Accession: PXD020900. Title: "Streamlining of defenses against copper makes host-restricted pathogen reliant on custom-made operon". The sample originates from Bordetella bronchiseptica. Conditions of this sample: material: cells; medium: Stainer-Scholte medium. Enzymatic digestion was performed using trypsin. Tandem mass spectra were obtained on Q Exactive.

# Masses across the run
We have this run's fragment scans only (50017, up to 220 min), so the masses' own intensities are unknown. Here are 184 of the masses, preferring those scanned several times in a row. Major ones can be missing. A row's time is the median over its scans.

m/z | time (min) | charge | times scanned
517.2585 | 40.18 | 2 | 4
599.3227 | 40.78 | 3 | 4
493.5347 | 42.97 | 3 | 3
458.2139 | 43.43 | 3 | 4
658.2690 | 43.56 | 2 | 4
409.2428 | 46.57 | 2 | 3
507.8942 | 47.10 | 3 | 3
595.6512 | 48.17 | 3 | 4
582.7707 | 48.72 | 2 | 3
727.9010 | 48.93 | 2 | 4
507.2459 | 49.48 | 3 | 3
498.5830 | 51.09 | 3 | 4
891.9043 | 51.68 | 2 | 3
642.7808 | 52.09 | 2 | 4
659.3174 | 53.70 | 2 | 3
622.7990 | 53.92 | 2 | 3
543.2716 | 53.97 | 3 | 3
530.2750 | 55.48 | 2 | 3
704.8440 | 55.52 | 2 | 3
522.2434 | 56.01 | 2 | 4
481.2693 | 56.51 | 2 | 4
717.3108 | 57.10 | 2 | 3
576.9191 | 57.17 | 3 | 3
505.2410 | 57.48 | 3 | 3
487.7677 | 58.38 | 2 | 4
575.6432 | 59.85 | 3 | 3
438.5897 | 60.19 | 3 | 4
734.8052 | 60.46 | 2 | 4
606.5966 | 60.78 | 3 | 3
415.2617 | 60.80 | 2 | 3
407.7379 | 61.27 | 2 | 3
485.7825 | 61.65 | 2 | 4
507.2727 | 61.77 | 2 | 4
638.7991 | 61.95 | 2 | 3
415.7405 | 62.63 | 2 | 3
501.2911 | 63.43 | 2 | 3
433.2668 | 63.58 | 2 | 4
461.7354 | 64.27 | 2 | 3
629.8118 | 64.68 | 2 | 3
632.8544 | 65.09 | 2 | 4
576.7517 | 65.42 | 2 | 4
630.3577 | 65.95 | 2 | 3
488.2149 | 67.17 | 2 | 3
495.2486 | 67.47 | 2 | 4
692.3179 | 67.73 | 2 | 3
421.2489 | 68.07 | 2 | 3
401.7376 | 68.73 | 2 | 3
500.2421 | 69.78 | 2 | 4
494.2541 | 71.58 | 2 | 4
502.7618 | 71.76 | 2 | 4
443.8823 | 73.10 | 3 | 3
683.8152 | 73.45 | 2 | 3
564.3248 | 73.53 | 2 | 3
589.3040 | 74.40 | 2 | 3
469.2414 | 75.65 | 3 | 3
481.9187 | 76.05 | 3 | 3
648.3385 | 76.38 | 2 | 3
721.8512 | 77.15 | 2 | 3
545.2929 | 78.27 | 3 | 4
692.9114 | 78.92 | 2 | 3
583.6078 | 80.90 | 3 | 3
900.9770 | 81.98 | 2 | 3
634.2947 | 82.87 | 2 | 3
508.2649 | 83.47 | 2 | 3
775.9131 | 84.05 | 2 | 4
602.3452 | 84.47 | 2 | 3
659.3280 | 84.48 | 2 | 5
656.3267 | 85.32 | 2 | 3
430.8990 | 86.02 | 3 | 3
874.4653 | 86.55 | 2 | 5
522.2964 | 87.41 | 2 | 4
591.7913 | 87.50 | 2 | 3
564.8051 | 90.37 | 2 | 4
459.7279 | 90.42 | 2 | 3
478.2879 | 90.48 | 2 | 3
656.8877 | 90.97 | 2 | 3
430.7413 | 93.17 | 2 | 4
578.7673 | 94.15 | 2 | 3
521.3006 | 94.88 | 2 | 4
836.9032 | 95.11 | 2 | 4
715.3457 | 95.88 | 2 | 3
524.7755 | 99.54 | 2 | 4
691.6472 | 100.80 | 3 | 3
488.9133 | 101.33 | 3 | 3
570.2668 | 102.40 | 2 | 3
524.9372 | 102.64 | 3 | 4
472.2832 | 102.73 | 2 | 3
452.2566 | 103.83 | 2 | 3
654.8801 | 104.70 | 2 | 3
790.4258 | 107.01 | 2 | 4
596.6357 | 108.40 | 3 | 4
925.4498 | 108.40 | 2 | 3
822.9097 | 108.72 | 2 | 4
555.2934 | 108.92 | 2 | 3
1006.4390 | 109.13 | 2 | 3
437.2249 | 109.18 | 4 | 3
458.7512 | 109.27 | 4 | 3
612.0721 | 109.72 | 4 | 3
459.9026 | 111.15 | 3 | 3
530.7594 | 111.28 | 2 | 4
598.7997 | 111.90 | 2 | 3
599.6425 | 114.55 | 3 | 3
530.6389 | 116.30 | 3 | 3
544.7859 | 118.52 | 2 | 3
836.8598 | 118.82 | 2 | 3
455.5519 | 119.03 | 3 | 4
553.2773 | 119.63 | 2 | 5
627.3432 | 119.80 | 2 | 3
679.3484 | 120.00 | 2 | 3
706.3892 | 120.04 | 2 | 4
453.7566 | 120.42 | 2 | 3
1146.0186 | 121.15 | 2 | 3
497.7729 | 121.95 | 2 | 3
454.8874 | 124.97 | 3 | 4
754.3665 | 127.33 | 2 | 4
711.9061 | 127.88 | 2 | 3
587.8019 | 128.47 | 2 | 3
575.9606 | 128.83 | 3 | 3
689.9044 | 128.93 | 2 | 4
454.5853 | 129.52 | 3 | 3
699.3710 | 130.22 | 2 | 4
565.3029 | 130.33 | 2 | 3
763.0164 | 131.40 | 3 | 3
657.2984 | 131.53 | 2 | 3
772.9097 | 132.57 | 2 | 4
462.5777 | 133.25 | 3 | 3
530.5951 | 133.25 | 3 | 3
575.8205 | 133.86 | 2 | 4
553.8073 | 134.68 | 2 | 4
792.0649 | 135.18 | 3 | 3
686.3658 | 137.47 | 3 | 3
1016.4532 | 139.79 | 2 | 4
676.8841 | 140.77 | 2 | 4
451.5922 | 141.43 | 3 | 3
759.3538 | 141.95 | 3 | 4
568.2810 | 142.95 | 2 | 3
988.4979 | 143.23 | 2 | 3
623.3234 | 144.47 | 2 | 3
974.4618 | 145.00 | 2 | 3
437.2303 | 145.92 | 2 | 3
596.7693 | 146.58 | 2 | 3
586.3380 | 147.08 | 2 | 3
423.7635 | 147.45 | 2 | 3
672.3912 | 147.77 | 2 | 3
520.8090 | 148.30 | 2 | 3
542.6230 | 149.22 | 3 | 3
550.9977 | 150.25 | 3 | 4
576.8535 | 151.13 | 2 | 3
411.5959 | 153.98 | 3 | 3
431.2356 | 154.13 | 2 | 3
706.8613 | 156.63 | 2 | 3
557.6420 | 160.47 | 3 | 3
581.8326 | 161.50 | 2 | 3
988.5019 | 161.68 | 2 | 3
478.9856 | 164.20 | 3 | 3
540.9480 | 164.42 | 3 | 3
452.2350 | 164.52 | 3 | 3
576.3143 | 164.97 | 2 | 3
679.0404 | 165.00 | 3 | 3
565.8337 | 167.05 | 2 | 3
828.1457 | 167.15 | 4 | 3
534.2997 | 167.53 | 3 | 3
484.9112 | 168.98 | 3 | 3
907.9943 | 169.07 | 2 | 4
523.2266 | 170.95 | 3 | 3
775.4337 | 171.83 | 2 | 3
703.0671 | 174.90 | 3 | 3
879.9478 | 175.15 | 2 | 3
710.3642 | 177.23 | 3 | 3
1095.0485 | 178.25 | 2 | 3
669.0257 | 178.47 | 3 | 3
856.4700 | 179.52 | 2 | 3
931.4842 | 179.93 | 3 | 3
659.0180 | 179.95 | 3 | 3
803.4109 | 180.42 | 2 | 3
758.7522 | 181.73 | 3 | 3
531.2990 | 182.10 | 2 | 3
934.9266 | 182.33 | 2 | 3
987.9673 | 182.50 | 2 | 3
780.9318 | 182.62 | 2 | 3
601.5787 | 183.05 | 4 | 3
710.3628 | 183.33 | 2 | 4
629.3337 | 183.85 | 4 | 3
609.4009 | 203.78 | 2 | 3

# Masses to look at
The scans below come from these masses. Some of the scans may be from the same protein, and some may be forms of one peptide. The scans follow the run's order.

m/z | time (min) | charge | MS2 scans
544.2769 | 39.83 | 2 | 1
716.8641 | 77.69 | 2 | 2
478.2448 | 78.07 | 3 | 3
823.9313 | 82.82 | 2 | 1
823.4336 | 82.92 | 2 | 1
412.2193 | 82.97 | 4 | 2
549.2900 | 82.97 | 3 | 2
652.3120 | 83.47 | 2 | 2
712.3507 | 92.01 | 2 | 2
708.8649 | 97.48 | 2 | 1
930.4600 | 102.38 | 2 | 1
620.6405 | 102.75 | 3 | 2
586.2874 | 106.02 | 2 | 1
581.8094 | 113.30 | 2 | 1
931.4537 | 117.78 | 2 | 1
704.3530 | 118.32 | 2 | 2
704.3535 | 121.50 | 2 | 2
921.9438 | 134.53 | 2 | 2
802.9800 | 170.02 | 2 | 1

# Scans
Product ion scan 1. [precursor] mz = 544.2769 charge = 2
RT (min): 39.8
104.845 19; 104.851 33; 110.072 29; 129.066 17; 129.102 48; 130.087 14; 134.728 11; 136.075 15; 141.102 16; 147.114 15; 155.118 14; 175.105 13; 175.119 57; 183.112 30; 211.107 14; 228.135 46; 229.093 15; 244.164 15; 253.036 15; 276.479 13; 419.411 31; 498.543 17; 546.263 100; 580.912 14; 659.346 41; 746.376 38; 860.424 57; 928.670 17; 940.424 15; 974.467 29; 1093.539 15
Ions assigned: y1 = 175.119, y5 = 546.263, y6 = 659.346, y7 = 746.376, y8 = 860.424, y9 = 974.467, b2 = 228.135, b2-NH3 = 211.107, internal-NN = 229.093
Assignment: INNSIGNAER, probability 99%

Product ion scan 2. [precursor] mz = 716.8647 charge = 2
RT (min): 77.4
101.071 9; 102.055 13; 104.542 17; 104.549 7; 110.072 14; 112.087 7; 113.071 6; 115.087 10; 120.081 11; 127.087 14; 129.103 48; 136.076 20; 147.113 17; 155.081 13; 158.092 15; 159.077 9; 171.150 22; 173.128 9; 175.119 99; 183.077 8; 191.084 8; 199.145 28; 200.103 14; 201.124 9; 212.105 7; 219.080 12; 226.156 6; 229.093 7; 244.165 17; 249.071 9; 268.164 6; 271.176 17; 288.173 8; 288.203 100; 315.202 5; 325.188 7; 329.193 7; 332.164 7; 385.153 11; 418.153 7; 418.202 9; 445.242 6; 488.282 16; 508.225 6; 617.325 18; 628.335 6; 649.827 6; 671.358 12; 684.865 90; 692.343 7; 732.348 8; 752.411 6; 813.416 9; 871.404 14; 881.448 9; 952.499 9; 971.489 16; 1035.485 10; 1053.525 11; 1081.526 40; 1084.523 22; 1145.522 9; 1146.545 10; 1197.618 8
Ions assigned: y1 = 175.119, y2 = 288.203, y4 = 488.282, y5 = 617.325, y6 = 732.348, b2 = 219.080, b3 = 332.164, b11 = 1145.522, y1-NH3 = 158.092, y2-NH3 = 271.176, y11-NH3 = 1197.618, b2-CH4SO = 155.081, b3-CH4SO = 268.164, b4-CH4SO = 325.188, b9-CH4SO = 881.448, b11-CH4SO = 1081.526, a2 = 191.084, precursor-CH4SO(2+) = 684.865, imm(E) = 102.055, imm(R-NH3) = 112.087
Assignment: M[Oxidation]ALGGVRDEAEIR, probability 99%

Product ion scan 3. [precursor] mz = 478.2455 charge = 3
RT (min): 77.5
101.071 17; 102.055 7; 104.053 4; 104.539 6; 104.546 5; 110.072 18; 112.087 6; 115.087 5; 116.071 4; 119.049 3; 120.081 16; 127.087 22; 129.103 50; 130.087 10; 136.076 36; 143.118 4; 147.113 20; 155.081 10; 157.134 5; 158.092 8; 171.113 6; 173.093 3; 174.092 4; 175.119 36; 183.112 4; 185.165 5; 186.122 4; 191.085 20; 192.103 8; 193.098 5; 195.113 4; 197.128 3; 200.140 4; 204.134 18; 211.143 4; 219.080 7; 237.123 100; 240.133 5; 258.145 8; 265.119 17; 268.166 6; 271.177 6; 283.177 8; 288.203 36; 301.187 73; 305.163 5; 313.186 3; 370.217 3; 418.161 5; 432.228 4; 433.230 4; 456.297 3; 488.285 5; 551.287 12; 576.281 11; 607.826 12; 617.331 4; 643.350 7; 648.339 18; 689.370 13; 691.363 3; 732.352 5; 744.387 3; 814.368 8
The same neutral mass as scan 2, at another charge and at about the same time. The peaks in common include that scan's b2, y1, y2, y4, y5 and y6.
Ions assigned: y1 = 175.119, y2 = 288.203, y4 = 488.285, y5 = 617.331, y6 = 732.352, y10(2+) = 551.287, y11(2+) = 607.826, y12(2+) = 643.350, b2 = 219.080, y1-NH3 = 158.092, y2-NH3 = 271.177, b2-CH4SO = 155.081, b3-CH4SO = 268.166, a2 = 191.085, internal-GGVR = 370.217, imm(E) = 102.055, imm(M) = 104.053, imm(R-NH3) = 112.087
Assignment: M[Oxidation]ALGGVRDEAEIR, probability 99%

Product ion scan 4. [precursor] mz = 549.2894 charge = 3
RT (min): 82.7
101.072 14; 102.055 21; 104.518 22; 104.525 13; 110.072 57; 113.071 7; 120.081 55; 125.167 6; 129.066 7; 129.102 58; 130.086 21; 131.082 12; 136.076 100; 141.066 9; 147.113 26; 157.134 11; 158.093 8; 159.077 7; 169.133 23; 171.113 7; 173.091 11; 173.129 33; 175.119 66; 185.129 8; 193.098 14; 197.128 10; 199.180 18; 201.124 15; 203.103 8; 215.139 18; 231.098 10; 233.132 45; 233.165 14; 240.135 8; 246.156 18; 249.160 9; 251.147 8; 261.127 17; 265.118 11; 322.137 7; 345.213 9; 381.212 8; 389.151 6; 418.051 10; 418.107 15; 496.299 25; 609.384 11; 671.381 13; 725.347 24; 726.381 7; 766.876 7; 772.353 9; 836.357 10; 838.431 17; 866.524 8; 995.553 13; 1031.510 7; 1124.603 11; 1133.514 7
Ions assigned: y1 = 175.119, y2 = 246.156, y4 = 496.299, y5 = 609.384, y7 = 866.524, y8 = 995.553, y9 = 1124.603, b2 = 201.124, y1-NH3 = 158.093, b3-H2O = 240.135, a2 = 173.129, internal-GYT = 322.137, imm(E) = 102.055, imm(H) = 110.072, imm(Y) = 136.076
Assignment: LSGYTEEEKIHIAR, probability 99%

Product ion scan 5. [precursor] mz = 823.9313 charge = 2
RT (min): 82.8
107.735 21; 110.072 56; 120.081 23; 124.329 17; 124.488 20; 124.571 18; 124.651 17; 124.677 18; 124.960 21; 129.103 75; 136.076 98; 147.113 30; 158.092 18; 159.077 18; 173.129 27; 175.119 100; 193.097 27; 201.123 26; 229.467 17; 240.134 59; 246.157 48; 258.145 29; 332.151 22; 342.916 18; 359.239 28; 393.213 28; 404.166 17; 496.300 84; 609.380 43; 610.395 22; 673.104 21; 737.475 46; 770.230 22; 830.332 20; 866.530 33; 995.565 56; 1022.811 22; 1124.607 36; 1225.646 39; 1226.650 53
Ions assigned: y1 = 175.119, y2 = 246.157, y3 = 359.239, y4 = 496.300, y5 = 609.380, y6 = 737.475, y7 = 866.530, y8 = 995.565, y9 = 1124.607, y10 = 1225.646, b2 = 201.123, b3 = 258.145, y1-NH3 = 158.092, b3-H2O = 240.134, a2 = 173.129, imm(H) = 110.072, imm(Y) = 136.076, y10 isotope = 1226.650
Assignment: LSGYTEEEKIHIAR with an M+1 precursor, probability 99%

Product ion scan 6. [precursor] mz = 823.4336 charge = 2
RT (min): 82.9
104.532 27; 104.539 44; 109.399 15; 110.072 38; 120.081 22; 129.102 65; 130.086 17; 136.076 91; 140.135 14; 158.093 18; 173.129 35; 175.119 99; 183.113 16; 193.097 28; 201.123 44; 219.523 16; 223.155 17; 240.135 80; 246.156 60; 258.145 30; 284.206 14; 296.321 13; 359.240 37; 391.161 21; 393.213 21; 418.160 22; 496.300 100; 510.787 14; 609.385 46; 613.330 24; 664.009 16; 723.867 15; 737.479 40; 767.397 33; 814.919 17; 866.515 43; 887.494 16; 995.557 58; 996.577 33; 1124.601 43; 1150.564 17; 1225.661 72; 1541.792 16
Same neutral mass as scan 4, in a different charge state and at about the same time. Shared peaks include that scan's b2, y1, y2, y4, y5, y7, y8 and y9.
Ions assigned: y1 = 175.119, y2 = 246.156, y3 = 359.240, y4 = 496.300, y5 = 609.385, y6 = 737.479, y7 = 866.515, y8 = 995.557, y9 = 1124.601, y10 = 1225.661, y10(2+) = 613.330, b2 = 201.123, b3 = 258.145, b10 = 1150.564, y1-NH3 = 158.093, b2-H2O = 183.113, b3-H2O = 240.135, a2 = 173.129, precursor-NH3(2+) = 814.919, imm(H) = 110.072, imm(Y) = 136.076
Assignment: LSGYTEEEKIHIAR, probability 99%

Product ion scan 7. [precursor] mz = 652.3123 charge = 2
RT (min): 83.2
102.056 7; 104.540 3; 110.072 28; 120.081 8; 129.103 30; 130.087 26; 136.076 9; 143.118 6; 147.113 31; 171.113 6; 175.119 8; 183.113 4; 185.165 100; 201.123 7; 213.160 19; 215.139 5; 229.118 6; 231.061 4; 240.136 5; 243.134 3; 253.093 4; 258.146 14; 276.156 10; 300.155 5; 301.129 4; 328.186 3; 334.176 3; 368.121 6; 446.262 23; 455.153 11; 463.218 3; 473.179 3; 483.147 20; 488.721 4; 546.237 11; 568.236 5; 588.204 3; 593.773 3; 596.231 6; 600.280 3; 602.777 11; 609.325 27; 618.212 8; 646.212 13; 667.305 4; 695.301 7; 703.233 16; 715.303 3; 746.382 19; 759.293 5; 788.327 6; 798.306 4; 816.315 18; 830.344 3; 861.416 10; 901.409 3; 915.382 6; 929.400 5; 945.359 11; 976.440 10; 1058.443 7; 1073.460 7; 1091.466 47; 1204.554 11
Ions assigned: y1 = 147.113, y2 = 276.156, y4 = 446.262, y5 = 609.325, y6 = 746.382, y7 = 861.416, y8 = 976.440, y8(2+) = 488.721, y9 = 1091.466, y9(2+) = 546.237, y10 = 1204.554, y10(2+) = 602.777, b2 = 213.160, b3 = 328.186, b6 = 695.301, b8 = 915.382, y1-H2O = 129.103, y1-NH3 = 130.087, y2-H2O = 258.146, y9-H2O = 1073.460, y10-H2O(2+) = 593.773, a2 = 185.165, a6 = 667.305, internal-GL-CO = 143.118, internal-GL = 171.113, internal-LD-CO = 201.123, internal-LE-CO = 215.139, internal-LD = 229.118, internal-DD = 231.061, internal-LE = 243.134, internal-DH = 253.093, internal-GLE = 300.155, internal-HY = 301.129, internal-YGL = 334.176, internal-DDH = 368.121, internal-YGLE = 463.218, internal-DHYG = 473.179, internal-DDDH = 483.147, imm(E) = 102.056, imm(H) = 110.072, imm(Y) = 136.076
Assignment: VLDDDHYGLEK, probability 99%

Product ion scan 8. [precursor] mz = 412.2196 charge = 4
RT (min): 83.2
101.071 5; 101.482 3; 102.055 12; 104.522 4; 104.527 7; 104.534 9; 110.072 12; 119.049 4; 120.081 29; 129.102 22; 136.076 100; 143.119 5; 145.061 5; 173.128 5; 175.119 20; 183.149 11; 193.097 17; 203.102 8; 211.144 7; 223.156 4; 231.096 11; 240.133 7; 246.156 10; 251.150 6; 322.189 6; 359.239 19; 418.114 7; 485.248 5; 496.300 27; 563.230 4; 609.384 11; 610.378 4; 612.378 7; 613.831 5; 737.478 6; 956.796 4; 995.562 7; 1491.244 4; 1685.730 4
Same neutral mass as scan 4, in a different charge state. The peaks in common include that scan's y1, y2, y4, y5 and y8.
Ions assigned: y1 = 175.119, y2 = 246.156, y3 = 359.239, y4 = 496.300, y5 = 609.384, y6 = 737.478, y8 = 995.562, b3-H2O = 240.133, a2 = 173.128, internal-SG = 145.061, internal-TE-CO = 203.102, internal-IH-CO = 223.156, internal-TE = 231.096, internal-IH = 251.150, internal-HIA = 322.189, imm(E) = 102.055, imm(H) = 110.072, imm(Y) = 136.076
Assignment: LSGYTEEEKIHIAR, probability 99%

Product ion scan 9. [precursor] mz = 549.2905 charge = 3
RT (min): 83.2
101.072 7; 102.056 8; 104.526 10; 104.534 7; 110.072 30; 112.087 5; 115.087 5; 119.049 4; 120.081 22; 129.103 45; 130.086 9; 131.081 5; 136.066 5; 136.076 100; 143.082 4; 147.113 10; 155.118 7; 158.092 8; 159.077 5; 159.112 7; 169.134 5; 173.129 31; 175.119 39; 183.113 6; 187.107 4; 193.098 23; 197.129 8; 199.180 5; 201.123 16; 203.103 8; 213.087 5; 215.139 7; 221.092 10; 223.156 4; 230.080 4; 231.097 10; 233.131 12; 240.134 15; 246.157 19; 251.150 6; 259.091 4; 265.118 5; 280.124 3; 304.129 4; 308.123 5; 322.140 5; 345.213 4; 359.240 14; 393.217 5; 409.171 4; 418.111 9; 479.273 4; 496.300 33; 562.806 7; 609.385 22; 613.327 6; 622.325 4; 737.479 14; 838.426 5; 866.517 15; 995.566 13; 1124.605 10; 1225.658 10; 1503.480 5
Same neutral mass as scan 8, in a different charge state and at about the same time. The peaks in common include scan 8's y1, y2, y3, y4, y5, y6 and y8.
Ions assigned: y1 = 175.119, y2 = 246.157, y3 = 359.240, y4 = 496.300, y5 = 609.385, y6 = 737.479, y7 = 866.517, y8 = 995.566, y9 = 1124.605, y9(2+) = 562.806, y10 = 1225.658, y10(2+) = 613.327, b2 = 201.123, y1-NH3 = 158.092, y4-NH3 = 479.273, b2-H2O = 183.113, b3-H2O = 240.134, a2 = 173.129, internal-GY-CO = 193.098, internal-TE-CO = 203.103, internal-TE-H2O = 213.087, internal-GY = 221.092, internal-IH-CO = 223.156, internal-TE = 231.097, internal-IH = 251.150, internal-EE = 259.091, internal-YT = 265.118, internal-GYT-H2O = 304.129, internal-SGY = 308.123, internal-GYT = 322.140, internal-SGYT = 409.171, imm(E) = 102.056, imm(H) = 110.072, imm(R-NH3) = 112.087, imm(Y) = 136.076
Assignment: LSGYTEEEKIHIAR, probability 99%

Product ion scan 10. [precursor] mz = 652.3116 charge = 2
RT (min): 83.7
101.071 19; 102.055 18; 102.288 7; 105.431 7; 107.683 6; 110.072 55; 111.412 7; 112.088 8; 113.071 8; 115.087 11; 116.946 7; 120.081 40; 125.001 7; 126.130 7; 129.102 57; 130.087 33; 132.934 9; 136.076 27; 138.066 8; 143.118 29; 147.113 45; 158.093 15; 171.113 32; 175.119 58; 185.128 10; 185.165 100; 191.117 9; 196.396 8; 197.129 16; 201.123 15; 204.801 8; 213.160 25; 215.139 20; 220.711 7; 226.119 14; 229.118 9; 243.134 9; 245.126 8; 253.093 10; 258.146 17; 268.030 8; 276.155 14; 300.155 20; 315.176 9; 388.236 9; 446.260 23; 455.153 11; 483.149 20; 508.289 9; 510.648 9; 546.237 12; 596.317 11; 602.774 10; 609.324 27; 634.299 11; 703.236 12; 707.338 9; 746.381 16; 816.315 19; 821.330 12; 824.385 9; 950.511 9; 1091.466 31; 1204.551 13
The same precursor as scan 7. Recurring here: scan 7's y2, y4, y5, y6, y9, y9(2+), y10 and y10(2+).
Ions assigned: y1 = 147.113, y2 = 276.155, y4 = 446.260, y5 = 609.324, y6 = 746.381, y9 = 1091.466, y9(2+) = 546.237, y10 = 1204.551, y10(2+) = 602.774, b2 = 213.160, y1-H2O = 129.102, y1-NH3 = 130.087, y2-H2O = 258.146, a2 = 185.165, internal-GLE = 300.155, internal-DDDH = 483.149, imm(E) = 102.055, imm(H) = 110.072, imm(Y) = 136.076
Assignment: VLDDDHYGLEK, probability 99%

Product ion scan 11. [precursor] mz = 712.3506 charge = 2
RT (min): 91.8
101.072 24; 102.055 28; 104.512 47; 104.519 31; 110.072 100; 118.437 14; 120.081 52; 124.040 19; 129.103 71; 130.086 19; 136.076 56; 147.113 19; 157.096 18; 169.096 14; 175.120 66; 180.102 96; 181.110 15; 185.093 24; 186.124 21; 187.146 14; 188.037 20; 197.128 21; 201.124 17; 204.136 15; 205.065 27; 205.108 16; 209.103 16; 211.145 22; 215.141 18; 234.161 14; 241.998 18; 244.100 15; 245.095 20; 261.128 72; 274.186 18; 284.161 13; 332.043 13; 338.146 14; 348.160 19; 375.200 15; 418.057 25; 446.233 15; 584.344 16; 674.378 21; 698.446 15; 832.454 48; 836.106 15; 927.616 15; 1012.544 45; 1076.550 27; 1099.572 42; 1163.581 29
Ions assigned: y1 = 175.120, y2 = 274.186, y6 = 674.378, y8 = 832.454, y10 = 1076.550, y11 = 1163.581, b2 = 261.128, b3 = 348.160, y10-CH4SO = 1012.544, y11-CH4SO = 1099.572, b2-CH4SO = 197.128, b3-CH4SO = 284.161, imm(E) = 102.055
Assignment: LM[Oxidation]SPM[Oxidation]SAEATVVR, probability 99%

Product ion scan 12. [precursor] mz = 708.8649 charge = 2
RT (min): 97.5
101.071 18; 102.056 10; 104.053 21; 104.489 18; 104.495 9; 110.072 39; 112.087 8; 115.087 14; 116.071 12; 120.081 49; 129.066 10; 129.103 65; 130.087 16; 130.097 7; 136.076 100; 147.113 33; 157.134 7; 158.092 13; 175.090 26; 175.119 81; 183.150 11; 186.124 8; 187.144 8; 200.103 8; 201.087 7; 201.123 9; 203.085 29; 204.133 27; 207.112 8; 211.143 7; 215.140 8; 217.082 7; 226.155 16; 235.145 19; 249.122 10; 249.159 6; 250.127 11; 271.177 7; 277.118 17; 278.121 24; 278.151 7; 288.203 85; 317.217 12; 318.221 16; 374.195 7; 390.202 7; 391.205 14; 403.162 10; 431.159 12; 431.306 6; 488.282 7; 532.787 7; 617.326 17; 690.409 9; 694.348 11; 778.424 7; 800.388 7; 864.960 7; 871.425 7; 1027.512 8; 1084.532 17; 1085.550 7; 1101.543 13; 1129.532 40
Relative to scan 3, the neutral mass is about 16.00 Da lighter. Recurring here: scan 3's y1, y2, y4 and y5. Shifted by that mass: that scan's b2 to 203.085.
Ions assigned: y1 = 175.119, y2 = 288.203, y4 = 488.282, y5 = 617.326, b2 = 203.085, b11 = 1129.532, y1-NH3 = 158.092, y2-NH3 = 271.177, y7-NH3 = 871.425, y9-NH3 = 1027.512, y10-NH3 = 1084.532, a2 = 175.090, a11 = 1101.543, imm(E) = 102.056, imm(M) = 104.053, imm(R-NH3) = 112.087
Assignment: MALGGVRDEAEIR, probability 99%

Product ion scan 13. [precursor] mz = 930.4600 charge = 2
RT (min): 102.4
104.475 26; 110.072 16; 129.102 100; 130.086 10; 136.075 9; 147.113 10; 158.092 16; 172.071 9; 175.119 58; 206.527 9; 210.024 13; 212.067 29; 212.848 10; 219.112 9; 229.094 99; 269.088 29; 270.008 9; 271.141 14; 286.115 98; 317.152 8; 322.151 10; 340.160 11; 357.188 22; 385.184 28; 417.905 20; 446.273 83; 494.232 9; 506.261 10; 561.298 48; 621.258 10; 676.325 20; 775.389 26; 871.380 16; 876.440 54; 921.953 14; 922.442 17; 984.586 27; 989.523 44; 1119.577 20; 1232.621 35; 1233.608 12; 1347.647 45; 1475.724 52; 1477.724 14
Ions assigned: y1 = 175.119, y4 = 446.273, y5 = 561.298, y6 = 676.325, y7 = 775.389, y8 = 876.440, y9 = 989.523, y11 = 1232.621, y12 = 1347.647, y13 = 1475.724, b2 = 229.094, b3 = 286.115, b4 = 385.184, b8 = 871.380, y1-NH3 = 158.092, b2-NH3 = 212.067, b3-NH3 = 269.088, a4 = 357.188, precursor-NH3(2+) = 921.953, internal-NG = 172.071, internal-NGV = 271.141
Assignment: NNGVKDNELTVDDSALR, probability 99%

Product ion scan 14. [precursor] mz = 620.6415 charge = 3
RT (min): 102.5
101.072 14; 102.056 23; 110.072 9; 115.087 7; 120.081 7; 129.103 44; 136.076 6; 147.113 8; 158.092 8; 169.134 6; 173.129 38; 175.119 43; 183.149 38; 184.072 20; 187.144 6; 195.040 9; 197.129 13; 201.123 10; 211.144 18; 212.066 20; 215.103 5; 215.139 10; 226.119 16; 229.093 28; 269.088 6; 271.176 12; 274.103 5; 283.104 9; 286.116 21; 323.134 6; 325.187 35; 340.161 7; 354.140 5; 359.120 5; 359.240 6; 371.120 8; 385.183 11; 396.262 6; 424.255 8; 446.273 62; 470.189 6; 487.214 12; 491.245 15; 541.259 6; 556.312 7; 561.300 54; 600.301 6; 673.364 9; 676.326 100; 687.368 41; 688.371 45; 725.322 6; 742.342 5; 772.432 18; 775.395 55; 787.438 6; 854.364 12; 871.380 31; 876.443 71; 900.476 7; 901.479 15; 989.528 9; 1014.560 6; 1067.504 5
Same neutral mass as scan 13, in a different charge state and at about the same time. Shared peaks include scan 13's b4, y1, y4, y5, y6, y7, y8 and y9.
Ions assigned: y1 = 175.119, y3 = 359.240, y4 = 446.273, y5 = 561.300, y6 = 676.326, y7 = 775.395, y8 = 876.443, y9 = 989.528, b2 = 229.093, b3 = 286.116, b4 = 385.183, b7 = 742.342, y1-NH3 = 158.092, y2-NH3 = 271.176, b2-NH3 = 212.066, b3-NH3 = 269.088, b7-NH3 = 725.322, b8-NH3 = 854.364, b10-H2O = 1067.504, internal-TV-CO = 173.129, internal-LT-CO = 187.144, internal-LT-H2O = 197.129, internal-TV = 201.123, internal-VD = 215.103, internal-LT = 215.139, internal-DSA = 274.103, internal-DNE = 359.120, internal-KDNE = 487.214, imm(E) = 102.056
Assignment: NNGVKDNELTVDDSALR, probability 99%
Looks chimeric with: GAPLNVPVTQDK, charge 2, m/z 619.84; its peaks: y1 = 147.113, b3 = 226.119, y4 = 491.245, y6 = 687.368, y8 = 900.476

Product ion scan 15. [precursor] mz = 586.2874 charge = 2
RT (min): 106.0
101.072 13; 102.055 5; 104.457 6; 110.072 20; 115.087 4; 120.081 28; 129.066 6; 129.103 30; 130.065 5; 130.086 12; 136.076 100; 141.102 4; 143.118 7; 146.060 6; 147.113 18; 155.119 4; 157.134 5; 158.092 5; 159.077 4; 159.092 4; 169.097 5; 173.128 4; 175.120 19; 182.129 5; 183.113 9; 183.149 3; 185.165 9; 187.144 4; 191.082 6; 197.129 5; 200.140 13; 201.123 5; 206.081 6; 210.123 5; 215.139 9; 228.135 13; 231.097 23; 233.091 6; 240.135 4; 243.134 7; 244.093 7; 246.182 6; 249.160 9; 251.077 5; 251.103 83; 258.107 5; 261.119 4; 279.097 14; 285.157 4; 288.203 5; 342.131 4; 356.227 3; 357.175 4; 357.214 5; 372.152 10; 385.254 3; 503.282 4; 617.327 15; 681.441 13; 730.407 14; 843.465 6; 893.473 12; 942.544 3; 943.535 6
Ions assigned: y1 = 147.113, y2 = 246.182, y4 = 503.282, y5 = 617.327, y6 = 730.407, y7 = 893.473, b2 = 279.097, y1-H2O = 129.103, y1-NH3 = 130.086, y3-H2O = 356.227, y3-NH3 = 357.214, a2 = 251.103, internal-LN-CO = 200.140, internal-LN = 228.135, internal-NE = 244.093, internal-EQ = 258.107, internal-LNE = 357.175, internal-NEQ = 372.152, imm(Q) = 101.072, imm(E) = 102.055, imm(Y) = 136.076
Assignment: DYYLNEQVK, probability 99%

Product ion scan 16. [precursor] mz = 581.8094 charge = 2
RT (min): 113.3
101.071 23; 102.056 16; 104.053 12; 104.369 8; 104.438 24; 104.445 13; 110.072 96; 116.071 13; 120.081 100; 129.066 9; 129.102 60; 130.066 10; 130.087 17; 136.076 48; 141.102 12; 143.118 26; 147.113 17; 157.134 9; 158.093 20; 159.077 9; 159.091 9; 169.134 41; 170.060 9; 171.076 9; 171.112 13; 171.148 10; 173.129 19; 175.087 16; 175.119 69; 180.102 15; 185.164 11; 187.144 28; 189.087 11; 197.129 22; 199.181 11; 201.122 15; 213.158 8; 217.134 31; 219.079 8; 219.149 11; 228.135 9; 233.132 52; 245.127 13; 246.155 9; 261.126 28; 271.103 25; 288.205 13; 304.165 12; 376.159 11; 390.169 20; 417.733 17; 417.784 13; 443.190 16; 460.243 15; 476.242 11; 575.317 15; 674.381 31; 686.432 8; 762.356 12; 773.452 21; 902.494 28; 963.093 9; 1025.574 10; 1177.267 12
Ions assigned: y1 = 175.119, y2 = 304.165, y4 = 476.242, y5 = 575.317, y6 = 674.381, y7 = 773.452, y8 = 902.494, b2 = 261.126, b3 = 390.169, y1-NH3 = 158.093, b2-CH4SO = 197.129, a2 = 233.132, imm(E) = 102.056, imm(M) = 104.053
Assignment: M[Oxidation]LEVVVTAER, probability 99%

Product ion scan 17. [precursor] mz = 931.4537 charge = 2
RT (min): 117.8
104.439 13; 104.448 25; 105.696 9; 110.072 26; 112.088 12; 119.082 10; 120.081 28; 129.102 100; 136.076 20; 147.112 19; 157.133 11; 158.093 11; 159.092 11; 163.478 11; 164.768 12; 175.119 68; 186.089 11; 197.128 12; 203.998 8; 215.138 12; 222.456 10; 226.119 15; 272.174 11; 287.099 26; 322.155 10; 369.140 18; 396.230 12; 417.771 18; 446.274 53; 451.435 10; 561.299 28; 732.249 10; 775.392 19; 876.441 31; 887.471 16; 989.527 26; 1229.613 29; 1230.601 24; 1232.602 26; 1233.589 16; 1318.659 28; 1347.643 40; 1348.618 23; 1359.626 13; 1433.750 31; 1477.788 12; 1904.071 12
Ions assigned: y1 = 175.119, y4 = 446.274, y5 = 561.299, y7 = 775.392, y8 = 876.441, y9 = 989.527, y11 = 1232.602, y12 = 1347.643, b3 = 287.099, y1-NH3 = 158.093, b4-NH3 = 369.140, imm(R-NH3) = 112.088
Assignment: NN[Deamidated]GVKDNELTVDDSALR with an M+1 precursor, probability 85% / N[Deamidated]NGVKDNELTVDDSALR with an M+1 precursor, probability 5%

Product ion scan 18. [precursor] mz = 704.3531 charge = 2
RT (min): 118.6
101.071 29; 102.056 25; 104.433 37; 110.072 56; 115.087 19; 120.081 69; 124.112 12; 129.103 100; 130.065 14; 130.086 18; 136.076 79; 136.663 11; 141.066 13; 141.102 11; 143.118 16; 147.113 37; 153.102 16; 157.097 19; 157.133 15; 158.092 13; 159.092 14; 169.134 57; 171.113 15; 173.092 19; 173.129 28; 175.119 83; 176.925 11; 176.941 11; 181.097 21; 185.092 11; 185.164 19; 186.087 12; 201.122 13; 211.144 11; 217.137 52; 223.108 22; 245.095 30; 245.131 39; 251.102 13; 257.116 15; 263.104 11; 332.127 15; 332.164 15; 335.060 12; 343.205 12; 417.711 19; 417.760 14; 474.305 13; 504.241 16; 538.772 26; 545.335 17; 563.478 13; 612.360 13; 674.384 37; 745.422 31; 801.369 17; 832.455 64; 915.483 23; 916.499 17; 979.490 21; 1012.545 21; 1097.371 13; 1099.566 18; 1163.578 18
Against scan 11, this peptide measures about 15.99 Da lighter. The peaks in common include scan 11's y1, y6, y8 and y11. Shifted by that mass: that scan's b2 to 245.131, b3 to 332.164.
Ions assigned: y1 = 175.119, y4 = 474.305, y5 = 545.335, y6 = 674.384, y7 = 745.422, y8 = 832.455, y9 = 979.490, y10(2+) = 538.772, y11 = 1163.578, b2 = 245.131, b3 = 332.164, y1-NH3 = 158.092, y10-CH4SO = 1012.545, a2 = 217.137, internal-SPM[Oxidation] = 332.127, imm(E) = 102.056
Assignment: LMSPM[Oxidation]SAEATVVR, probability 99%

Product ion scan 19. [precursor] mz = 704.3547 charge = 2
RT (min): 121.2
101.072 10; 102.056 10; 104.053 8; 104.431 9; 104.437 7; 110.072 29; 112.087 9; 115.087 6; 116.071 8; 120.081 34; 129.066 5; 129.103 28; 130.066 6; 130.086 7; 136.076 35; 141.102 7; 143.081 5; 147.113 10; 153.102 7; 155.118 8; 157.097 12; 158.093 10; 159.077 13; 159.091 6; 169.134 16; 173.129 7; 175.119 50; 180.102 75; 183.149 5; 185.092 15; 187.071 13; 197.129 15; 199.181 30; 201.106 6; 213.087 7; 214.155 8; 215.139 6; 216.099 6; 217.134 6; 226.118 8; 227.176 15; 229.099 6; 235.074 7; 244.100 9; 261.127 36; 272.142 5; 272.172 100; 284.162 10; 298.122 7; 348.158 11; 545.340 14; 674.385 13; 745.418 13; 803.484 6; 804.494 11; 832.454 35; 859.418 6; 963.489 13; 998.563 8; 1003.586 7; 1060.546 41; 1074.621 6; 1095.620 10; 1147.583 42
Same precursor as scan 18, but 3 min later. A modification may sit on another residue here, which would move the fragments between the two sites. Shared peaks include that scan's y1, y5, y6, y7 and y8.
Ions assigned: y1 = 175.119, y5 = 545.340, y6 = 674.385, y7 = 745.418, y8 = 832.454, y9 = 963.489, y10 = 1060.546, y11 = 1147.583, b2 = 261.127, b3 = 348.158, y1-NH3 = 158.093, b2-CH4SO = 197.129, b3-CH4SO = 284.162, imm(E) = 102.056, imm(M) = 104.053, imm(R-NH3) = 112.087
Assignment: LM[Oxidation]SPMSAEATVVR, probability 99%

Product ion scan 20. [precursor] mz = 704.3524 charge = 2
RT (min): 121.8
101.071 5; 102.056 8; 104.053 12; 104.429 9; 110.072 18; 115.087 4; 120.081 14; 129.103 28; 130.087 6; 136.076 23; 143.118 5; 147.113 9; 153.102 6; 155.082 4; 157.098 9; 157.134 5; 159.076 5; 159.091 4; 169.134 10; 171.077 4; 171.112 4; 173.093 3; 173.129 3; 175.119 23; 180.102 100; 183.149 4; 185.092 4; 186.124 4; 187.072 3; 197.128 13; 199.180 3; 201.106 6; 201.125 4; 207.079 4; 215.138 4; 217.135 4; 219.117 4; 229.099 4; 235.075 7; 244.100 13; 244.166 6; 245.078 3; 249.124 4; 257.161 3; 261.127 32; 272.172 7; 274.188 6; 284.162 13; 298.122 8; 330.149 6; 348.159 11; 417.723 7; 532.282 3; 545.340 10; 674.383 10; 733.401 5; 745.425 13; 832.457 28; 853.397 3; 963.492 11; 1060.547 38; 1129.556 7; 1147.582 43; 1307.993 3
Same precursor as scan 18, but 3 min later. A modification may sit on another residue here, which would move the fragments between the two sites. Recurring here: that scan's y1, y5, y6, y7 and y8.
Ions assigned: y1 = 175.119, y2 = 274.188, y5 = 545.340, y6 = 674.383, y7 = 745.425, y8 = 832.457, y9 = 963.492, y10 = 1060.547, y11 = 1147.582, b2 = 261.127, b3 = 348.159, y2-NH3 = 257.161, b2-CH4SO = 197.128, b3-CH4SO = 284.162, b3-H2O = 330.149, imm(E) = 102.056, imm(M) = 104.053
Assignment: LM[Oxidation]SPMSAEATVVR, probability 99%

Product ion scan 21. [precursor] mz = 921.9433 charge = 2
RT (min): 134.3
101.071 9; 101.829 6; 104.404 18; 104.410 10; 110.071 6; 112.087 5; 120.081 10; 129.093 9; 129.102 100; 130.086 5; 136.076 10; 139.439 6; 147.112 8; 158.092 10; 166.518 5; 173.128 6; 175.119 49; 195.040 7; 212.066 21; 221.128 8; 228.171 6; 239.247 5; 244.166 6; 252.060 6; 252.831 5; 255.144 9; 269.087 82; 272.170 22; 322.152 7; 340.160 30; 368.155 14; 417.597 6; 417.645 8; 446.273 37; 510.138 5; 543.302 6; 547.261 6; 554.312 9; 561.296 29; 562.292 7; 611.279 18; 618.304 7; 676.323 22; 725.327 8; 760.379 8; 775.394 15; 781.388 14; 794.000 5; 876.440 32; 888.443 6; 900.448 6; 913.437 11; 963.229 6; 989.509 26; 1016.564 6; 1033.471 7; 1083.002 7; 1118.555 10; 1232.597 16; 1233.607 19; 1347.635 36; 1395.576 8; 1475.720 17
Ions assigned: y1 = 175.119, y4 = 446.273, y5 = 561.296, y6 = 676.323, y7 = 775.394, y8 = 876.440, y9 = 989.509, y10 = 1118.555, y11 = 1232.597, y12 = 1347.635, y13 = 1475.720, b2 = 212.066, b3 = 269.087, b4 = 368.155, b6 = 611.279, b7 = 725.327, y1-NH3 = 158.092, b2-NH3 = 195.040, b3-NH3 = 252.060, a4 = 340.160, precursor-NH3(2+) = 913.437, internal-VK = 228.171, imm(R-NH3) = 112.087, y11 isotope = 1233.607
Assignment: N[Ammonia-loss]NGVKDNELTVDDSALR, probability 35% / NN[Ammonia-loss]GVKDNELTVDDSALR, probability 35% / something else, probability 30%

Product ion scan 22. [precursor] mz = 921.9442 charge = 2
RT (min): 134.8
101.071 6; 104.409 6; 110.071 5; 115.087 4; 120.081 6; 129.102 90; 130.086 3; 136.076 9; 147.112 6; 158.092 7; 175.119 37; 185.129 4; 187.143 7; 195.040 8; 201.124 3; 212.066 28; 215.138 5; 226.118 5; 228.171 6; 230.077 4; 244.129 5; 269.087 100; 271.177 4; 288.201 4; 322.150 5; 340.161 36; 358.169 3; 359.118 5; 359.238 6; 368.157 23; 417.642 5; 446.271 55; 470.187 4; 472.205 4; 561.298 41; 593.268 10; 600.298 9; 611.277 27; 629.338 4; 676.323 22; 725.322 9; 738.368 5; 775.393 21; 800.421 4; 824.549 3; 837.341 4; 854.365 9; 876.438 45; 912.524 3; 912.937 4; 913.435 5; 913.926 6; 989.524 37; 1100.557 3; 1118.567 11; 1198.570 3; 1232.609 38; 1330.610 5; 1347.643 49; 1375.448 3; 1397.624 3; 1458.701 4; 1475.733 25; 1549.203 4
Ions assigned: y1 = 175.119, y2 = 288.201, y3 = 359.238, y4 = 446.271, y5 = 561.298, y6 = 676.323, y7 = 775.393, y8 = 876.438, y9 = 989.524, y10 = 1118.567, y11 = 1232.609, y12 = 1347.643, y13 = 1475.733, y13(2+) = 738.368, b2 = 212.066, b3 = 269.087, b4 = 368.157, b6 = 611.277, b7 = 725.322, b8 = 854.365, b13 = 1397.624, y1-NH3 = 158.092, y2-NH3 = 271.177, y10-H2O = 1100.557, y12-NH3 = 1330.610, y13-NH3 = 1458.701, b2-NH3 = 195.040, b6-H2O = 593.268, b8-NH3 = 837.341, a4 = 340.161, precursor-H2O(2+) = 912.937, precursor-NH3(2+) = 913.435, internal-AL = 185.129, internal-LT-CO = 187.143, internal-TV = 201.124, internal-LT = 215.138, internal-VK = 228.171, internal-DN = 230.077, internal-KD = 244.129, internal-KDN = 358.169, internal-DNE = 359.118, internal-DNEL = 472.205
Assignment: N[Ammonia-loss]NGVKDNELTVDDSALR, probability 35% / NN[Ammonia-loss]GVKDNELTVDDSALR, probability 35% / something else, probability 30%

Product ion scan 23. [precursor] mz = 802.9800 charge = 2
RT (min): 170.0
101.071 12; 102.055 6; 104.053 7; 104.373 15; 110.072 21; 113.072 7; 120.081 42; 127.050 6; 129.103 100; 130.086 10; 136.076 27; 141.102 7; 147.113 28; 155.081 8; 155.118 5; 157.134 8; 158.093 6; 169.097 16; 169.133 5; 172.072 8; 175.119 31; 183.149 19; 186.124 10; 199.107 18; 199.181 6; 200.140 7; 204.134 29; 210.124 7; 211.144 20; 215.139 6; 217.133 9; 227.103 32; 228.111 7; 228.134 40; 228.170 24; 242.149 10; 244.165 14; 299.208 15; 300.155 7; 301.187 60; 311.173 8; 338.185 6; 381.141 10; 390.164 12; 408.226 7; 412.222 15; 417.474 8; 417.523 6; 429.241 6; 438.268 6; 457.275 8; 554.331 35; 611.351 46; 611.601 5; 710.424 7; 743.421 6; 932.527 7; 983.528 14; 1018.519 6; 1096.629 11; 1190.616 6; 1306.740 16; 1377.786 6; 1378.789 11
Ions assigned: y1 = 147.113, y2 = 204.134, y5 = 457.275, y6 = 554.331, y7 = 611.351, y8 = 710.424, y10 = 983.528, y11 = 1096.629, y13 = 1306.740, y14 = 1377.786, b2 = 228.170, b3 = 299.208, y1-H2O = 129.103, y1-NH3 = 130.086, y2-H2O = 186.124, b2-NH3 = 211.144, internal-PGVG = 311.173, internal-PPGVG = 408.226
Assignment: VKAPILC[Carbamidomethyl]LVGPPGVGK, probability 99%

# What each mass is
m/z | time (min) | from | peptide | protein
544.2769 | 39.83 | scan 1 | INNSIGNAER | Lon protease (A0ABR4R9Y2)
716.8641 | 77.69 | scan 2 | M[Oxidation]ALGGVRDEAEIR | Lon protease (A0ABR4R9Y2)
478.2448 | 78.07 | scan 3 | M[Oxidation]ALGGVRDEAEIR | Lon protease (A0ABR4R9Y2)
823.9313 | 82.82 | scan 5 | LSGYTEEEKIHIAR with an M+1 precursor | Lon protease (A0ABR4R9Y2)
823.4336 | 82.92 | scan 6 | LSGYTEEEKIHIAR | Lon protease (A0ABR4R9Y2)
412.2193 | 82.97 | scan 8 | LSGYTEEEKIHIAR | Lon protease (A0ABR4R9Y2)
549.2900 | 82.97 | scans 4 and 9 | LSGYTEEEKIHIAR | Lon protease (A0ABR4R9Y2)
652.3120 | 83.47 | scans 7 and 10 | VLDDDHYGLEK | Lon protease (A0ABR4R9Y2)
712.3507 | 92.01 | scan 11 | LM[Oxidation]SPM[Oxidation]SAEATVVR | Lon protease (A0ABR4R9Y2)
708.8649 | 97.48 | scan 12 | MALGGVRDEAEIR | Lon protease (A0ABR4R9Y2)
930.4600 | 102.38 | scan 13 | NNGVKDNELTVDDSALR | Lon protease (A0ABR4R9Y2)
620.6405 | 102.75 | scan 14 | NNGVKDNELTVDDSALR | Lon protease (A0ABR4R9Y2)
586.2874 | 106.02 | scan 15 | DYYLNEQVK | Lon protease (A0ABR4R9Y2)
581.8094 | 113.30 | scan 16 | M[Oxidation]LEVVVTAER | Lon protease (A0ABR4R9Y2)
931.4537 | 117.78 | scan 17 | NN[Deamidated]GVKDNELTVDDSALR with an M+1 precursor | Lon protease (A0ABR4R9Y2)
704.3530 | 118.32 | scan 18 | LMSPM[Oxidation]SAEATVVR | Lon protease (A0ABR4R9Y2)
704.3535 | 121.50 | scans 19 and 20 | LM[Oxidation]SPMSAEATVVR | Lon protease (A0ABR4R9Y2)
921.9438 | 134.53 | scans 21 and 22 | N[Ammonia-loss]NGVKDNELTVDDSALR (only a guess) | Lon protease (A0ABR4R9Y2), if the peptide is right
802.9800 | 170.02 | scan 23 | VKAPILC[Carbamidomethyl]LVGPPGVGK | Lon protease (A0ABR4R9Y2)

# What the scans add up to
- Scans 1, 2, 3, 4, 5, 6, 7, 8, 9, 10, 11, 12, 13, 14, 15, 16, 17, 18, 19, 20 and 23: 9 peptides of Lon protease (lon_2, A0ABR4R9Y2). These scans cover residues 186-195, 230-238, 282-294, 311-331, 349-364, 382-394, 492-505 and 515-531 of its 817 residues. Scans 21 and 22 may belong here too.